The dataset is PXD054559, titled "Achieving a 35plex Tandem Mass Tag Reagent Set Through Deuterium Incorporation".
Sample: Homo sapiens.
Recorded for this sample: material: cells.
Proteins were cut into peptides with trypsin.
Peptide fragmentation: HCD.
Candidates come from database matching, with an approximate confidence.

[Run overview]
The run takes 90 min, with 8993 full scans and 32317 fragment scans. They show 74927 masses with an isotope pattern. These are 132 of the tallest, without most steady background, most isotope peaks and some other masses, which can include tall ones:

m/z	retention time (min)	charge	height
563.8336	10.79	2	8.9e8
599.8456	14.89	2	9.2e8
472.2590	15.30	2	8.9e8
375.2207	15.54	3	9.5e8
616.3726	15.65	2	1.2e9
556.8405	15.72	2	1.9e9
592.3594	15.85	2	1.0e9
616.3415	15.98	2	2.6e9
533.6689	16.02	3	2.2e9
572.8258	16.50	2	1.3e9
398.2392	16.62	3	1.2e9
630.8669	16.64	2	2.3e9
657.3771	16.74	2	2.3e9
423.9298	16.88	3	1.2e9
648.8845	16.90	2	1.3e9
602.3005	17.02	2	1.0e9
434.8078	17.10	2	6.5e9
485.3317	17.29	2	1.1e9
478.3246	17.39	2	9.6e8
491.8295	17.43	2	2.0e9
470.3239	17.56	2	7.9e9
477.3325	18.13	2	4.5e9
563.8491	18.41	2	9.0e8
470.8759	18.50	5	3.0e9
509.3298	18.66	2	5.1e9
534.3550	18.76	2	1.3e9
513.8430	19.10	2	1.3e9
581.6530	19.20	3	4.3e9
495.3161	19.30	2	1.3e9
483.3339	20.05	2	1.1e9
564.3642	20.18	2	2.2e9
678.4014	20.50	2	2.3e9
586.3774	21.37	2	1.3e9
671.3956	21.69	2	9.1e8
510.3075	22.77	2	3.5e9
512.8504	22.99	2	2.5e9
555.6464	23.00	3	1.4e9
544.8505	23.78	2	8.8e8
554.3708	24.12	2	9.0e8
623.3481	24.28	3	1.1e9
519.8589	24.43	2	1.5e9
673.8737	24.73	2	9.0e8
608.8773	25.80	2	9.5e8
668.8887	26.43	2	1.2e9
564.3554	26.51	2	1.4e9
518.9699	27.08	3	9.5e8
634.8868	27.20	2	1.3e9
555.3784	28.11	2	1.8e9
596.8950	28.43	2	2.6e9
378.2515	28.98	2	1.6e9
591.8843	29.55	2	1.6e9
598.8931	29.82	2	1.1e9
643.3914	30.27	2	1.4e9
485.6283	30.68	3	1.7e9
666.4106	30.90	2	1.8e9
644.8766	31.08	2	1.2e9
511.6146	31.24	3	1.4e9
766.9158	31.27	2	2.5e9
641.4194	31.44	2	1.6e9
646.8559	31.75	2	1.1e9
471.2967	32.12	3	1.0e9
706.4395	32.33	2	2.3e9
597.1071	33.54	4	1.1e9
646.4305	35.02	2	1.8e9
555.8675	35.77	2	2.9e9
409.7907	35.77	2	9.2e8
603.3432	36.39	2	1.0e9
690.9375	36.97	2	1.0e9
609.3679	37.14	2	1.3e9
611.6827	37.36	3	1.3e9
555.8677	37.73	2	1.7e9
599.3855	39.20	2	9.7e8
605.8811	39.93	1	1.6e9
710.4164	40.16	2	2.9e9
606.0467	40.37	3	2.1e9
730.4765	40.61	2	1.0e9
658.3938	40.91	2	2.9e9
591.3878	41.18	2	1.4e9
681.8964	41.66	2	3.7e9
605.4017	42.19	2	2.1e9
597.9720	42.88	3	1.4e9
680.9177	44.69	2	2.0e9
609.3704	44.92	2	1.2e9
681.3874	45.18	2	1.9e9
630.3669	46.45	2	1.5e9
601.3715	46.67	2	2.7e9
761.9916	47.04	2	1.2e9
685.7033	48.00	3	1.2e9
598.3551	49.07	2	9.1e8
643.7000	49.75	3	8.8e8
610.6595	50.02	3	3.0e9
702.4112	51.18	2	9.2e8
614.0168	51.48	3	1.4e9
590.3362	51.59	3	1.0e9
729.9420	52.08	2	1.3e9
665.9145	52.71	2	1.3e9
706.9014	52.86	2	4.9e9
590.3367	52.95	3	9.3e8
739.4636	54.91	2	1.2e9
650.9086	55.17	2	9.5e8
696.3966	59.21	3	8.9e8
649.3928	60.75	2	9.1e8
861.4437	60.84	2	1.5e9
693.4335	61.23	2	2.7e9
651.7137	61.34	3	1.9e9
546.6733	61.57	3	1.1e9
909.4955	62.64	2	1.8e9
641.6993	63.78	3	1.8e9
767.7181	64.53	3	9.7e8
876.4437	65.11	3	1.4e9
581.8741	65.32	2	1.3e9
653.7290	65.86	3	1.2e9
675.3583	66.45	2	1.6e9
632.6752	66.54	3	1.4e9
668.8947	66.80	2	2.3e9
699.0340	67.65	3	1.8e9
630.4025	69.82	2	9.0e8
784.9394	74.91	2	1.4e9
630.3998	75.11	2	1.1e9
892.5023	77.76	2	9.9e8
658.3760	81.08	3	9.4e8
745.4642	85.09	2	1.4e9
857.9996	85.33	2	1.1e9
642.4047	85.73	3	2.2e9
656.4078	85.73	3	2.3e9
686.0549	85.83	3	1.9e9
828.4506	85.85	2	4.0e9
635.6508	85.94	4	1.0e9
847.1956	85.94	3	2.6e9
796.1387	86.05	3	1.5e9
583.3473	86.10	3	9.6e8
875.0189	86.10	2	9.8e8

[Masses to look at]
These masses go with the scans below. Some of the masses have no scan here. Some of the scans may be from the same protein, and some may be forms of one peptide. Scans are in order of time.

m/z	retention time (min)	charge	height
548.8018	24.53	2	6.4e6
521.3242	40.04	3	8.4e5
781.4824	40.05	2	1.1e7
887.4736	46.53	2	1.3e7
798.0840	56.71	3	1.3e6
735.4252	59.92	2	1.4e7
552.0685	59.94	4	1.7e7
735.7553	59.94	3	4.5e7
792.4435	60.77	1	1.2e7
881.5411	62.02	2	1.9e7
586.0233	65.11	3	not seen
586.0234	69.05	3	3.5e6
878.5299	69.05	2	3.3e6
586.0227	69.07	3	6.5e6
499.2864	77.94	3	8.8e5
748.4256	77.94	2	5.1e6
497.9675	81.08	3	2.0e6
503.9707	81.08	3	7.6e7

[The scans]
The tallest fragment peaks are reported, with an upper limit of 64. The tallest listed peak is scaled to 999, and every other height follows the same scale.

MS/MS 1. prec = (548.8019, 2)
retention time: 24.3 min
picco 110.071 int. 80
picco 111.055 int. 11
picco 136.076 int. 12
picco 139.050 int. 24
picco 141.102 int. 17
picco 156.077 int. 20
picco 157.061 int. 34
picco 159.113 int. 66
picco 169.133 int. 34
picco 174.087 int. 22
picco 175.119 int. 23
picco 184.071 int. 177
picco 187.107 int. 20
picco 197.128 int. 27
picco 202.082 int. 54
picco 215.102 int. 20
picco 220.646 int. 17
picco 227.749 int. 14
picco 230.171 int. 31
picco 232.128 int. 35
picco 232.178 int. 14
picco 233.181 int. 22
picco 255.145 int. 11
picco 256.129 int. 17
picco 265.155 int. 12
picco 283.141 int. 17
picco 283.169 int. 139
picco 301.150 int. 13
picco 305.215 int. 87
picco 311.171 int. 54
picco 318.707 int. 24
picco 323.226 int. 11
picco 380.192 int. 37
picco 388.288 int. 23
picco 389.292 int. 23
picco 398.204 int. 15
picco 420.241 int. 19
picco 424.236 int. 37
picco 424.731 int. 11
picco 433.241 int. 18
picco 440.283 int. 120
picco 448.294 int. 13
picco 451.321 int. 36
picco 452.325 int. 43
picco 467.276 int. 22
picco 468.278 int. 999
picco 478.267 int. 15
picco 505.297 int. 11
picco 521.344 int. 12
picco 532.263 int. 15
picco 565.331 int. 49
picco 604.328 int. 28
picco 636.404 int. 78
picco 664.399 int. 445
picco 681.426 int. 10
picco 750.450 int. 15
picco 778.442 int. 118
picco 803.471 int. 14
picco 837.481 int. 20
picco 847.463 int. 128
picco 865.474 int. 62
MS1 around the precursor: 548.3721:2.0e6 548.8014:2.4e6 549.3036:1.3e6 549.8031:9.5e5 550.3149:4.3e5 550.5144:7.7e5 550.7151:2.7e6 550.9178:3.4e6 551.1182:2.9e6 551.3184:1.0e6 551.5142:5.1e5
Ranking:
1) (tmtpro)-YPVNSVN, 90%
From: T-complex protein 1 subunit alpha (TCP1, P17987)
Annotated peaks: imm(Y) (136.076), internal SV-CO (159.113), internal PV-CO (169.133), internal NS-CO (174.087), internal NS-H2O (184.071), internal SV (187.107), internal PV (197.128), internal NS (202.082), y2-NH3 (215.102), y2 (232.128), y3-H2O (301.150), whole tag (305.215), internal PVN (311.171), internal PVNS (398.204), a1 (440.283), b1 (468.278), b2 (565.331), a3 (636.404), b3 (664.399), a4 (750.450), b4 (778.442), a5 (837.481), b5-H2O (847.463), b5 (865.474)

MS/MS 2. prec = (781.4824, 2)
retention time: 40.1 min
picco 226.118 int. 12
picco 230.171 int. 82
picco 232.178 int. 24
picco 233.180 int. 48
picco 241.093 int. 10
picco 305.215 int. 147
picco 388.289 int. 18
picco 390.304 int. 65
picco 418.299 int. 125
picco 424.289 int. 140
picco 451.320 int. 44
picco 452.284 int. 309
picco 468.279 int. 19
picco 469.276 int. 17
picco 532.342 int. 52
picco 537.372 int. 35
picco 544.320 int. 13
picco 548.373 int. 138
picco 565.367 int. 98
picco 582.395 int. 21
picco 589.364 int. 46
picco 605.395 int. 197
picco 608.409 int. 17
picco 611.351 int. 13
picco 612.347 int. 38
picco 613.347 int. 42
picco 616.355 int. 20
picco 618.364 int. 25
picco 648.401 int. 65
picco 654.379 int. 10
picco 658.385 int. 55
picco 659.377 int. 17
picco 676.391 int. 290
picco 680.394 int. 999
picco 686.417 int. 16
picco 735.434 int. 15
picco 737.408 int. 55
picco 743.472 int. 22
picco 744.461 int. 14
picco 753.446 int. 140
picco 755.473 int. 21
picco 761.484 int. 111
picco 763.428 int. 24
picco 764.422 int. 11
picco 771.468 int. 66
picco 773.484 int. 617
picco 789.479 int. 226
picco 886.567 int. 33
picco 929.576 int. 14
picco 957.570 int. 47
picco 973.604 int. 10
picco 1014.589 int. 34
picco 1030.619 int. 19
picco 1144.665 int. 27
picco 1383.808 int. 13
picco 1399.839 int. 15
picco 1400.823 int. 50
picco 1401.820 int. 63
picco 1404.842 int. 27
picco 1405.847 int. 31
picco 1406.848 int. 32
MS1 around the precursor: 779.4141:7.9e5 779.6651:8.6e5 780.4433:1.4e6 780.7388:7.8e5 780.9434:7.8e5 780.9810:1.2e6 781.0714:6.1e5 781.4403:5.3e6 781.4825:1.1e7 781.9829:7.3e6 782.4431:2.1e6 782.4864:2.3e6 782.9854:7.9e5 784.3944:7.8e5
Ranking:
1) (tmtpro)-INGSIPAGPK(tmtpro), 99%
From: NAD-dependent protein deacylase sirtuin-6 (SIRT6, Q8N6T7)
Annotated peaks: internal PAG (226.118), whole tag (305.215), a1 (390.304), b1 (418.299), y1 (451.320), b2 (532.342), y2 (548.373), b3 (589.364), y3 (605.395), a4 (648.401), b4-H2O (658.385), b4 (676.391), a5 (761.484), b5-H2O (771.468), y5 (773.484), b5 (789.479), y6 (886.567), a7 (929.576), b7 (957.570), y7 (973.604), b8 (1014.589), y8 (1030.619), y9 (1144.665)

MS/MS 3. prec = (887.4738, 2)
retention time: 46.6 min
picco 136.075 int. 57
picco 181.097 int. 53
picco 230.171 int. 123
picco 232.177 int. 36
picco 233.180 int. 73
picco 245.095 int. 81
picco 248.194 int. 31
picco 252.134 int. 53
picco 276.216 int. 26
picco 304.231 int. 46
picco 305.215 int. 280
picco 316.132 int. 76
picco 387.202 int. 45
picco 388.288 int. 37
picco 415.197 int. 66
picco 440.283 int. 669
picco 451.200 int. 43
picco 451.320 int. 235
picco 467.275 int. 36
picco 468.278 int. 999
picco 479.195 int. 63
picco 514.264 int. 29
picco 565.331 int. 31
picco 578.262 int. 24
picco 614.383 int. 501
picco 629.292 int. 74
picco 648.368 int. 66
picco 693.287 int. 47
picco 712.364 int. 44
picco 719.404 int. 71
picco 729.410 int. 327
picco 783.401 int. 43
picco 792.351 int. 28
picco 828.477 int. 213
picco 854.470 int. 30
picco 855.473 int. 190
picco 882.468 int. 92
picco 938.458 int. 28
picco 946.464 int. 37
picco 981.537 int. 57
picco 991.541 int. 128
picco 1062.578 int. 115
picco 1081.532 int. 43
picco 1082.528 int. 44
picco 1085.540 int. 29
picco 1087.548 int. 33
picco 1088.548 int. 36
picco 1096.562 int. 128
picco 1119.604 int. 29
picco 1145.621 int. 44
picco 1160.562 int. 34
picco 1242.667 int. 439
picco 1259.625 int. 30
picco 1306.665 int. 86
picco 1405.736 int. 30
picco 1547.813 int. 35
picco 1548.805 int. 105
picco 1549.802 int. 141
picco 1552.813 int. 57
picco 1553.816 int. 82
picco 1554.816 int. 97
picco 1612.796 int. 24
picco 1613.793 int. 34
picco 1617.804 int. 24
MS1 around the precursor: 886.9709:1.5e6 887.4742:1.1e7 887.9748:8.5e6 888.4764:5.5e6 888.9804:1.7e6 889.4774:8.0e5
Ranking:
1) (tmtpro)-YPM(ox)AYVDYK(tmtpro), 99%
From: Mitochondrial import receptor subunit TOM34 (TOMM34, Q15785)
Annotated peaks: imm(Y) (136.075), internal PM(ox) (245.095), whole tag (305.215), internal PM(ox)A (316.132), a1 (440.283), y1 (451.320), b1 (468.278), internal PM(ox)AY (479.195), b2 (565.331), internal PM(ox)AYV (578.262), y2 (614.383), b3-CH4SO (648.368), internal PM(ox)AYVD (693.287), b3 (712.364), b4-CH4SO (719.404), y3 (729.410), b4 (783.401), y4 (828.477), prec-CH4SO(2+) (855.473), b5-CH4SO (882.468), b5 (946.464), b6-CH4SO (981.537), y5 (991.541), y6 (1062.578), b7-CH4SO (1096.562), y7-CH4SO (1145.621), b7 (1160.562), y8-CH4SO (1242.667), b8-CH4SO (1259.625), y8 (1306.665)

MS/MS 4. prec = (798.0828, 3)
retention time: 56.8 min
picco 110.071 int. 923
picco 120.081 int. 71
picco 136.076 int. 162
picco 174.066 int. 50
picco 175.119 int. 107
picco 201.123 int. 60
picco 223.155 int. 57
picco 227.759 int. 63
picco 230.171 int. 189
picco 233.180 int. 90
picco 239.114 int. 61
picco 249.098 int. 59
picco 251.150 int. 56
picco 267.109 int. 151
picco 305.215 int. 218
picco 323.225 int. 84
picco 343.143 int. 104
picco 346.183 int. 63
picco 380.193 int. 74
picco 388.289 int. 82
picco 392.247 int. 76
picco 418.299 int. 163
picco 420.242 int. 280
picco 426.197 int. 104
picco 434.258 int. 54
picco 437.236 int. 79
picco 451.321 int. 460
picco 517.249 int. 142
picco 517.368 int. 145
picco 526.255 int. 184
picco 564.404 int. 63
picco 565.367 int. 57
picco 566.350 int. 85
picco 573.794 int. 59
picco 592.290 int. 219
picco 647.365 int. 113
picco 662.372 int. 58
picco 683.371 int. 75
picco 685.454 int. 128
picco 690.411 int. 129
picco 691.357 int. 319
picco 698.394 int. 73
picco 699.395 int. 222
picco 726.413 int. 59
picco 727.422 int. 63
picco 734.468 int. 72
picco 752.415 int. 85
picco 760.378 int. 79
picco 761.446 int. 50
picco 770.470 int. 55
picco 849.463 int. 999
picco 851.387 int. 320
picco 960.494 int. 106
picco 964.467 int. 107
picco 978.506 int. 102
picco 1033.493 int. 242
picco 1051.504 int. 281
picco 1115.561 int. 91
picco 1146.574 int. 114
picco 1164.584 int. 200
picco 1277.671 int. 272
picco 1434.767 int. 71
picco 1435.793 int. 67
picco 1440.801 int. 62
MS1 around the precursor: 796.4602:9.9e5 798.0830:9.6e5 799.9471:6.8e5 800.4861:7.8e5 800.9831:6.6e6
Ranking:
1) (tmtpro)-N(deam)GDVC(cam)ISILHEPGEDK(tmtpro), 99%
From: Ubiquitin-conjugating enzyme E2 G1 (UBE2G1, P62253)
Annotated peaks: imm(H) (110.071), internal IS (201.123), internal LH-CO (223.155), internal HE-CO (239.114), internal HE-H2O (249.098), internal LH (251.150), internal HE (267.109), whole tag (305.215), internal LHE (380.193), a1 (392.247), b1 (420.242), y1 (451.321), y2 (566.350), b3 (592.290), y9-H2O(2+) (662.372), b4 (691.357), y4 (752.415), y5 (849.463), b5 (851.387), y6-H2O (960.494), b6 (964.467), y6 (978.506), b7-H2O (1033.493), b7 (1051.504), y7 (1115.561), b8-H2O (1146.574), b8 (1164.584), b9 (1277.671)

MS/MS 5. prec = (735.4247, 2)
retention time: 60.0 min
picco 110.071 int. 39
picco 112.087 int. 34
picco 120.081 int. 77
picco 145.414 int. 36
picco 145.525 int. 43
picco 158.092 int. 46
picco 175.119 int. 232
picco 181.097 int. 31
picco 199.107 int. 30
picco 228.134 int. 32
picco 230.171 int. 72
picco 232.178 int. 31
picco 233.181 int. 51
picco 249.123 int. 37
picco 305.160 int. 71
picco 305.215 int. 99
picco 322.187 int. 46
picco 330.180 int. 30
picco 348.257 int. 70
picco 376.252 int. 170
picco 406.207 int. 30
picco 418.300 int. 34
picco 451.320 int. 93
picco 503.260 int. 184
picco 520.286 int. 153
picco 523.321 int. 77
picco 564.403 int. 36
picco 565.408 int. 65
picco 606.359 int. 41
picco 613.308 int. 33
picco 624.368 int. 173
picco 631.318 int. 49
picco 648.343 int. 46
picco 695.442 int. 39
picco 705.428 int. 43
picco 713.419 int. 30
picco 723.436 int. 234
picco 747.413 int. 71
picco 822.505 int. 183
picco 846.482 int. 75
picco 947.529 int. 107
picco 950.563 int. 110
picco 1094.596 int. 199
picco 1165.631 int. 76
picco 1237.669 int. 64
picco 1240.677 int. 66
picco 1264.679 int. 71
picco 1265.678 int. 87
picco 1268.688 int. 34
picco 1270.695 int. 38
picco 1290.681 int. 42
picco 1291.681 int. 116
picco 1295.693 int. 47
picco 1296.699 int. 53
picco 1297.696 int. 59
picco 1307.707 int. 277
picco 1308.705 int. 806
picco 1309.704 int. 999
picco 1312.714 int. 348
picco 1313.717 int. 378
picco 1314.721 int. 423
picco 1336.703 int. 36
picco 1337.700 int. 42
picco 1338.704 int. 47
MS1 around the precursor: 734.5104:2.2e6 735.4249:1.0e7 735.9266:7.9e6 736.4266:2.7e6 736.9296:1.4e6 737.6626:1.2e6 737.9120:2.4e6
Ranking:
1) (tmtpro)-AFTVVQPTFR, 99%
From: tRNA-splicing endonuclease subunit Sen2 (TSEN2, Q8NCE0)
Annotated peaks: imm(R-NH3) (112.087), imm(F) (120.081), y1-NH3 (158.092), y1 (175.119), y2-NH3 (305.160), whole tag (305.215), y2 (322.187), a1 (348.257), b1 (376.252), y3-NH3 (406.207), y4-NH3 (503.260), y4 (520.286), b2 (523.321), b3-H2O (606.359), b3 (624.368), y5-NH3 (631.318), y5 (648.343), a4 (695.442), b4-H2O (705.428), b4 (723.436), y6 (747.413), b5 (822.505), y7 (846.482), y8 (947.529), b6 (950.563), y9 (1094.596)

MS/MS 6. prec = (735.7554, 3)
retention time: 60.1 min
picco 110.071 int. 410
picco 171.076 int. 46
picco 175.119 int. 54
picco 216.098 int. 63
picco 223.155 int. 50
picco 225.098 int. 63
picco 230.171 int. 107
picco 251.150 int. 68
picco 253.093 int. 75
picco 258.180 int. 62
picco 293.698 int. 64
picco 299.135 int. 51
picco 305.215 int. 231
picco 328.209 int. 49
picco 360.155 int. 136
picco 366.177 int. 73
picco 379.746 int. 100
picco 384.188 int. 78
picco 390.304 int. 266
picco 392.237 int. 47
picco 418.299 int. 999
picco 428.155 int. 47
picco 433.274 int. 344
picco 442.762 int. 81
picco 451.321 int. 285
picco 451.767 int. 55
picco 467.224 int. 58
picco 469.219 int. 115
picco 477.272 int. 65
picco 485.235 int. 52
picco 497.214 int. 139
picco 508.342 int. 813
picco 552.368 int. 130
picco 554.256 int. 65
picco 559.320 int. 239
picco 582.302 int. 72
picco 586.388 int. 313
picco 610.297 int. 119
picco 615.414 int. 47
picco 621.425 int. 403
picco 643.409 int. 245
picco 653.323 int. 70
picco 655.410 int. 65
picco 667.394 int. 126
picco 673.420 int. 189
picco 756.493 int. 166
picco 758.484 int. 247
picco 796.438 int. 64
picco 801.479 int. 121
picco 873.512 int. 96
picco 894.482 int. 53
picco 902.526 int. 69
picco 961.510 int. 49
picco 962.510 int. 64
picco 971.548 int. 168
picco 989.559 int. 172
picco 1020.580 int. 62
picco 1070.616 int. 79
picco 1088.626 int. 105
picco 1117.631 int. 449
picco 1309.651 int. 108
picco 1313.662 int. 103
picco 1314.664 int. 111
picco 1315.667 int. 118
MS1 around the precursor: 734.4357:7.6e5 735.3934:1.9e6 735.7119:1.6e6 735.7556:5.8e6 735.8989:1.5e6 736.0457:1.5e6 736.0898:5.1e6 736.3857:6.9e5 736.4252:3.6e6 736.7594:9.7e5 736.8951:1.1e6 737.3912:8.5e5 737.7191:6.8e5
Ranking:
1) (tmtpro)-IPASQTSVPFDHLGK(tmtpro), 99%
From: Casein kinase I isoform epsilon (CSNK1E, P49674)
Annotated peaks: imm(H) (110.071), internal SQ (216.098), internal HL-CO (223.155), internal DH-CO (225.098), internal HL (251.150), internal DH (253.093), whole tag (305.215), internal PFD (360.155), internal DHL (366.177), y4(2+) (379.746), internal PASQ (384.188), a1 (390.304), b1 (418.299), y1 (451.321), internal PASQT (485.235), internal PFDH (497.214), y2 (508.342), y7(2+) (559.320), b3 (586.388), internal PFDHL (610.297), y3 (621.425), b4-H2O (655.410), b4 (673.420), y4 (758.484), b5 (801.479), y5 (873.512), y14(2+) (894.482), b6 (902.526), b7-H2O (971.548), b7 (989.559), y6 (1020.580), b8-H2O (1070.616), b8 (1088.626), y7 (1117.631)

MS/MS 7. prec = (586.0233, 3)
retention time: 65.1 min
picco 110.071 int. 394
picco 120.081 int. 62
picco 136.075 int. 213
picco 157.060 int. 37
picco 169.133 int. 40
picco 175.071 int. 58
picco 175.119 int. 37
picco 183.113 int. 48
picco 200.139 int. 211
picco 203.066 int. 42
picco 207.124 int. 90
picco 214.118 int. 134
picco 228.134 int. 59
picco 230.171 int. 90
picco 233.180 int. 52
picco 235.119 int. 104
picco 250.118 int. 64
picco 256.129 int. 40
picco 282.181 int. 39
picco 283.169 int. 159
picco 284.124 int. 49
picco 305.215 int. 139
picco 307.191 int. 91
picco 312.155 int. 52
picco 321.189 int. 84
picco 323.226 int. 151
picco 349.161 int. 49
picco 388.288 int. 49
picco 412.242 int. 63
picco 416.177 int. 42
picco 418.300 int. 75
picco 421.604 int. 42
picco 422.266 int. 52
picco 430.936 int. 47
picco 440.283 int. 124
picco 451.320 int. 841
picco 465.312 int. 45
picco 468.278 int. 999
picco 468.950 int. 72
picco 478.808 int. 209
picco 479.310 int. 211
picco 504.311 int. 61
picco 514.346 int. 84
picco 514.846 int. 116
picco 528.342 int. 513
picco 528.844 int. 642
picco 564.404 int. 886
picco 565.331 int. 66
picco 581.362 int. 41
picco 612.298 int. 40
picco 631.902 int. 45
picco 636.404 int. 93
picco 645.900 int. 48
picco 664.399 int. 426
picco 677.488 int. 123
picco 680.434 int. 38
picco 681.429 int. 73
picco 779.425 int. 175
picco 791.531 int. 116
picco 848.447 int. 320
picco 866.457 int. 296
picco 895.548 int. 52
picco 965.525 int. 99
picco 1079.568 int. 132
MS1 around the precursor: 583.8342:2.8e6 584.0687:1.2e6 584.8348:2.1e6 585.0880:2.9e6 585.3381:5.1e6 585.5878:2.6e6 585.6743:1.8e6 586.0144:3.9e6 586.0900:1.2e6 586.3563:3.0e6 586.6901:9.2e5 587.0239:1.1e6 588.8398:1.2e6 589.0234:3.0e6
Against scan 1, this peptide measures about 659.46 Da heavier. Shared peaks include that scan's b1, b2 and b3.
Ranking:
1) (tmtpro)-YPVN(deam)SVNILK(tmtpro), 99%
From: T-complex protein 1 subunit alpha (TCP1, P17987)
Annotated peaks: imm(Y) (136.075), internal N(deam)S-CO (175.071), internal NI-CO (200.139), internal N(deam)S (203.066), internal VN (214.118), internal NI (228.134), whole tag (305.215), internal PVN(deam) (312.155), internal N(deam)SVN (416.177), a1 (440.283), y1 (451.320), b1 (468.278), y2 (564.404), b2 (565.331), internal PVN(deam)SVN (612.298), a3 (636.404), b3 (664.399), y3 (677.488), b4 (779.425), y4 (791.531), b5-H2O (848.447), b5 (866.457), b6 (965.525), b7 (1079.568)

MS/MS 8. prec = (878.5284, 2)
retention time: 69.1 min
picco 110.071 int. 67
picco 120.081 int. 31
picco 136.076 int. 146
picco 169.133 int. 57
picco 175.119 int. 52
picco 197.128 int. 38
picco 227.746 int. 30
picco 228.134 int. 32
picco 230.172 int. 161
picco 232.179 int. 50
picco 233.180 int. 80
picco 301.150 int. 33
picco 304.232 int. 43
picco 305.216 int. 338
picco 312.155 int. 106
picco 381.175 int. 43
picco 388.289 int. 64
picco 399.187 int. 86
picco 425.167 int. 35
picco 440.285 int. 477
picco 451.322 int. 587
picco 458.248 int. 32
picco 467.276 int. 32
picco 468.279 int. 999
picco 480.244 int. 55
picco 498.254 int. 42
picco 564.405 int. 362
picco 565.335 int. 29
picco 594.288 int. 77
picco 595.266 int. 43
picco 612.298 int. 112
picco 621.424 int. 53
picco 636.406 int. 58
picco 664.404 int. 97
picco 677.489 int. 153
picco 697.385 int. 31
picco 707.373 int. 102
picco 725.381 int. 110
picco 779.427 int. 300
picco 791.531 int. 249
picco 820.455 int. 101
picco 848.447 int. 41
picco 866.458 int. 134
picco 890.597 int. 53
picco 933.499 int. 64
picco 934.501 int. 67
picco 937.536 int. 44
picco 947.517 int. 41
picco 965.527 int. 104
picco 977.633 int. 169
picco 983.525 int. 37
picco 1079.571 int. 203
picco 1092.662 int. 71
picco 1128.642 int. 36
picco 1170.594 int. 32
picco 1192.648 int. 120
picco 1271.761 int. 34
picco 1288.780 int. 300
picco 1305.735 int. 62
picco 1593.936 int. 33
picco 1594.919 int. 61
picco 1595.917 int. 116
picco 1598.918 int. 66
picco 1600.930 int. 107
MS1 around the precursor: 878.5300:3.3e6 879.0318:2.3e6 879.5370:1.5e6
Same neutral mass as scan 7, in a different charge state, but 4 min later. The peaks in common include scan 7's b4, b5, b6, b7, y1, y2, y3 and y4.
Ranking:
1) (tmtpro)-YPVN(deam)SVNILK(tmtpro), 99%
From: T-complex protein 1 subunit alpha (TCP1, P17987)
Annotated peaks: imm(Y) (136.076), internal PV-CO (169.133), internal PV (197.128), internal NI (228.134), internal SVN (301.150), whole tag (305.216), internal PVN(deam) (312.155), internal PVN(deam)S (399.187), a1 (440.285), y1 (451.322), b1 (468.279), internal PVN(deam)SV (498.254), y2 (564.405), b2 (565.335), internal PVN(deam)SVN (612.298), a3 (636.406), b3 (664.404), y3 (677.489), b4 (779.427), y4 (791.531), b5-H2O (848.447), b5 (866.458), y5 (890.597), a6 (937.536), b6-H2O (947.517), b6 (965.527), y6 (977.633), b7 (1079.571), y7 (1092.662), b8 (1192.648), y9-NH3 (1271.761), y9 (1288.780), b9 (1305.735)

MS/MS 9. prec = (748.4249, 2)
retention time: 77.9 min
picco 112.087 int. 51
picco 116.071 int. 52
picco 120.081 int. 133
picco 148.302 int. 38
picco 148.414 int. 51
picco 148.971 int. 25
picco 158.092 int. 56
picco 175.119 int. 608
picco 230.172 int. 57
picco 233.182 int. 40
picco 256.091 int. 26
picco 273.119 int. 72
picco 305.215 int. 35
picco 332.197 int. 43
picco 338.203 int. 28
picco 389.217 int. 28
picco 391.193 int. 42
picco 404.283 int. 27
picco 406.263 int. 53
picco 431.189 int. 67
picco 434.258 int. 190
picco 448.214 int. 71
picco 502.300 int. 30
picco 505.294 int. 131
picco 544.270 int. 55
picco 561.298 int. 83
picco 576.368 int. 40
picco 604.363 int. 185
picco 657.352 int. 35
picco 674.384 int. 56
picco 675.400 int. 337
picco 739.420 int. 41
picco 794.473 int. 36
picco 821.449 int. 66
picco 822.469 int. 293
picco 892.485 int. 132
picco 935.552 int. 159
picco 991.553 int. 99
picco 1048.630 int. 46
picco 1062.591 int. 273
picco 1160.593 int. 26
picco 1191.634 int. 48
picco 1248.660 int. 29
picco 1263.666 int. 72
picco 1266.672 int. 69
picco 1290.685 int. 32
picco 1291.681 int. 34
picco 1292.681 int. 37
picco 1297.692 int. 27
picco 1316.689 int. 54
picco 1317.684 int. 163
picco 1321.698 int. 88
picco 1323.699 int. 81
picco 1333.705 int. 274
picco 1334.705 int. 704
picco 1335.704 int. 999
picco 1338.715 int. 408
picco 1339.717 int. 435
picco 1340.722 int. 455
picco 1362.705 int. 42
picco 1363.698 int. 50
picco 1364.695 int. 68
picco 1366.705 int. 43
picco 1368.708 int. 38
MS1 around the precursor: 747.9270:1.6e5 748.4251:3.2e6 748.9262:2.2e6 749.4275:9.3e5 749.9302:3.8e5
Ranking:
1) (tmtpro)-EAVAFLLGTDR, 99%
From: FHF complex subunit HOOK-interacting protein 2B (FHIP2B, Q86V87)
Annotated peaks: imm(R-NH3) (112.087), imm(F) (120.081), y1-NH3 (158.092), y1 (175.119), y2-NH3 (273.119), whole tag (305.215), internal AFL (332.197), internal AVAF (389.217), y3 (391.193), a1 (406.263), y4-NH3 (431.189), b1 (434.258), y4 (448.214), b2 (505.294), y5-NH3 (544.270), y5 (561.298), a3 (576.368), b3 (604.363), y6-NH3 (657.352), y6 (674.384), b4 (675.400), prec-H2O(2+) (739.420), a5 (794.473), y7 (821.449), b5 (822.469), y8 (892.485), b6 (935.552), y9 (991.553), b7 (1048.630), y10 (1062.591)

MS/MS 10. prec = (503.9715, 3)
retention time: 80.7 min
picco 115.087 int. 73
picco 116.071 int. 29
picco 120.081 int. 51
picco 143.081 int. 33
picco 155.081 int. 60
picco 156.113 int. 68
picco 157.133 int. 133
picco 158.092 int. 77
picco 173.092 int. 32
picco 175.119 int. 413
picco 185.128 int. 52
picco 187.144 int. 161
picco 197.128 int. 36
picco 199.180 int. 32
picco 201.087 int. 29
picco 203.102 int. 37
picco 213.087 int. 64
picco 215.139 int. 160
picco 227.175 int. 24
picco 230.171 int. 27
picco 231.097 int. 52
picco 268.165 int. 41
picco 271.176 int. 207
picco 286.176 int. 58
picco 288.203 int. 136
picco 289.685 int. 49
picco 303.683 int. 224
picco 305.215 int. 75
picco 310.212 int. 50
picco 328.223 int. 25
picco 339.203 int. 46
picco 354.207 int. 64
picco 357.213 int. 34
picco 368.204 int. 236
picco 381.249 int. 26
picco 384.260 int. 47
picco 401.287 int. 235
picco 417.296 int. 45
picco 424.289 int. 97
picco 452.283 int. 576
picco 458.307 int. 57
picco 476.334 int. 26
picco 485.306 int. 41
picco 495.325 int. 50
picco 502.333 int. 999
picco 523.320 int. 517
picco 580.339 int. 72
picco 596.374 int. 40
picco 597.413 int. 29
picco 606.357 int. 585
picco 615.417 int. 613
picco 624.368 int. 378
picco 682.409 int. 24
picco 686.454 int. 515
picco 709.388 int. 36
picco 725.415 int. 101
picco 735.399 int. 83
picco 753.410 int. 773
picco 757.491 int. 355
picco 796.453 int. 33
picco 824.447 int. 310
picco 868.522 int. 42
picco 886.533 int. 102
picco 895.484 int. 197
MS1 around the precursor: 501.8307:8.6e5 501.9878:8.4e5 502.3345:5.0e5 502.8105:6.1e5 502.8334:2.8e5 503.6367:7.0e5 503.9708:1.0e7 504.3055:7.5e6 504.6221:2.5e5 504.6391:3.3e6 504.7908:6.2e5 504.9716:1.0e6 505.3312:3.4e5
Ranking:
1) (tmtpro)-FATEAAITILR, 99%
From: T-complex protein 1 subunit alpha (TCP1, P17987)
Annotated peaks: internal AA-CO (115.087), imm(F) (120.081), internal AA (143.081), internal AT-H2O (155.081), internal AI-CO (157.133), y1-NH3 (158.092), internal AT (173.092), y1 (175.119), internal AI (185.128), internal IT-CO (187.144), internal IT-H2O (197.128), internal IL-CO (199.180), internal EA (201.087), internal TE-CO (203.102), internal TE-H2O (213.087), internal IT (215.139), internal IL (227.175), internal TE (231.097), internal AIT-H2O (268.165), y2-NH3 (271.176), internal AIT (286.176), y2 (288.203), whole tag (305.215), internal ITI-H2O (310.212), internal ITI (328.223), internal AAIT (357.213), y3-NH3 (384.260), y3 (401.287), a1 (424.289), b1 (452.283), y4-NH3 (485.306), a2 (495.325), y4 (502.333), b2 (523.320), a3 (596.374), y5-H2O (597.413), b3-H2O (606.357), y5 (615.417), b3 (624.368), y6 (686.454), a4 (725.415), b4-H2O (735.399), b4 (753.410), y7 (757.491), a5 (796.453), b5 (824.447), y8-H2O (868.522), y8 (886.533), b6 (895.484)

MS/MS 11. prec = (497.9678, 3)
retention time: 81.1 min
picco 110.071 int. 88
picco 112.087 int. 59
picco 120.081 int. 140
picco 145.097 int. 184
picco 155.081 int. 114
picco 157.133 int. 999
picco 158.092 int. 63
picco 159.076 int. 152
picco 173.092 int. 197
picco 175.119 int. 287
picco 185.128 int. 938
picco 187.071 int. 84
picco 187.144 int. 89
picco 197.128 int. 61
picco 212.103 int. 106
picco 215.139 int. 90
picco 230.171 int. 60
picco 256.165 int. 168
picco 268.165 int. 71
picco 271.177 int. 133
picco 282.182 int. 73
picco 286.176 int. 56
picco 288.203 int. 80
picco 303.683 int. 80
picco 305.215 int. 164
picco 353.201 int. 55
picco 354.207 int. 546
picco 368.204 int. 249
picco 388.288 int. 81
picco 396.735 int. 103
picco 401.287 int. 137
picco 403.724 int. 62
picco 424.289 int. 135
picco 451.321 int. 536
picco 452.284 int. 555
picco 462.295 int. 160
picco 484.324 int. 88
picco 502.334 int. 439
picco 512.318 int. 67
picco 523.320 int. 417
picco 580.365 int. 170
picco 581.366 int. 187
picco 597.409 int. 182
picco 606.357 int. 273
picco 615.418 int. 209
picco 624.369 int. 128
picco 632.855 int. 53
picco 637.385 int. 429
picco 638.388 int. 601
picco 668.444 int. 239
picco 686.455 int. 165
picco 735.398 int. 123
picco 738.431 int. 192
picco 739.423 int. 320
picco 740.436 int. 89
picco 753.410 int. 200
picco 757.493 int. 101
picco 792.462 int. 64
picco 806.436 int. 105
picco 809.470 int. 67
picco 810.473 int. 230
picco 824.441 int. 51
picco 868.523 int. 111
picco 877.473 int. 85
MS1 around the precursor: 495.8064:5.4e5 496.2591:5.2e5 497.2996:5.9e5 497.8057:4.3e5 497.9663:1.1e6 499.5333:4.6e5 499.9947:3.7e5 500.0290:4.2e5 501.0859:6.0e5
Ranking:
1) (tmtpro)-FAT(-h2o)EAAITILR, 45%
2) (tmtpro)-FATE(-h2o)AAITILR, 40%
From: T-complex protein 1 subunit alpha (TCP1, P17987)
Annotated peaks (top candidate): imm(R-NH3) (112.087), imm(F) (120.081), y1-NH3 (158.092), y1 (175.119), internal AAI (256.165), internal AIT-H2O (268.165), y2-NH3 (271.177), internal AIT (286.176), y2 (288.203), whole tag (305.215), y3 (401.287), a1 (424.289), b1 (452.284), y4-H2O (484.324), y4 (502.334), b2 (523.320), y5-H2O (597.409), b3 (606.357), y5 (615.418), y6-H2O (668.444), y6 (686.455), b4 (735.398), y7 (757.493), b5 (806.436), y8-H2O (868.523), b6 (877.473)

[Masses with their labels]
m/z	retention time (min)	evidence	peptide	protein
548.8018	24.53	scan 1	(tmtpro)-YPVNSVN	TCP1
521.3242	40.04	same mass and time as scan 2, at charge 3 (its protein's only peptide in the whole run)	(tmtpro)-INGSIPAGPK(tmtpro)	SIRT6 (rests on one peptide)
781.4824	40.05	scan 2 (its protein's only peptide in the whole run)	(tmtpro)-INGSIPAGPK(tmtpro)	SIRT6 (rests on one peptide)
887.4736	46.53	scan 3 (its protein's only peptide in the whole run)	(tmtpro)-YPM(ox)AYVDYK(tmtpro)	TOMM34 (rests on one peptide)
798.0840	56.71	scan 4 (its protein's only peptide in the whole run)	(tmtpro)-N(deam)GDVC(cam)ISILHEPGEDK(tmtpro)	UBE2G1 (rests on one peptide)
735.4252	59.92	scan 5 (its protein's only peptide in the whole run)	(tmtpro)-AFTVVQPTFR	TSEN2 (rests on one peptide)
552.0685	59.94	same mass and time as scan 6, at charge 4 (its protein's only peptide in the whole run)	(tmtpro)-IPASQTSVPFDHLGK(tmtpro)	CSNK1E (rests on one peptide)
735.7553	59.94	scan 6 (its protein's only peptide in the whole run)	(tmtpro)-IPASQTSVPFDHLGK(tmtpro)	CSNK1E (rests on one peptide)
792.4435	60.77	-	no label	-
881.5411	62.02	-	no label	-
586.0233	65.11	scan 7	(tmtpro)-YPVN(deam)SVNILK(tmtpro)	TCP1
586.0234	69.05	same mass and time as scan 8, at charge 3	(tmtpro)-YPVN(deam)SVNILK(tmtpro)	TCP1
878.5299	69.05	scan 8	(tmtpro)-YPVN(deam)SVNILK(tmtpro)	TCP1
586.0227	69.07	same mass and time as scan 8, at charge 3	(tmtpro)-YPVN(deam)SVNILK(tmtpro)	TCP1
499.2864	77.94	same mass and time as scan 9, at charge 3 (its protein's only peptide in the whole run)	(tmtpro)-EAVAFLLGTDR	FHIP2B (rests on one peptide)
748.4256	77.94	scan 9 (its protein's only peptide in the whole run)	(tmtpro)-EAVAFLLGTDR	FHIP2B (rests on one peptide)
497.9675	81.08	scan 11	(tmtpro)-FAT(-h2o)EAAITILR (site uncertain)	TCP1
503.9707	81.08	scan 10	(tmtpro)-FATEAAITILR	TCP1

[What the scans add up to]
- Scans 1, 7, 8, 10 and 11: 3 peptides of T-complex protein 1 subunit alpha (TCP1, P17987). These scans cover residues 190-199 and 516-526 of its 556 residues.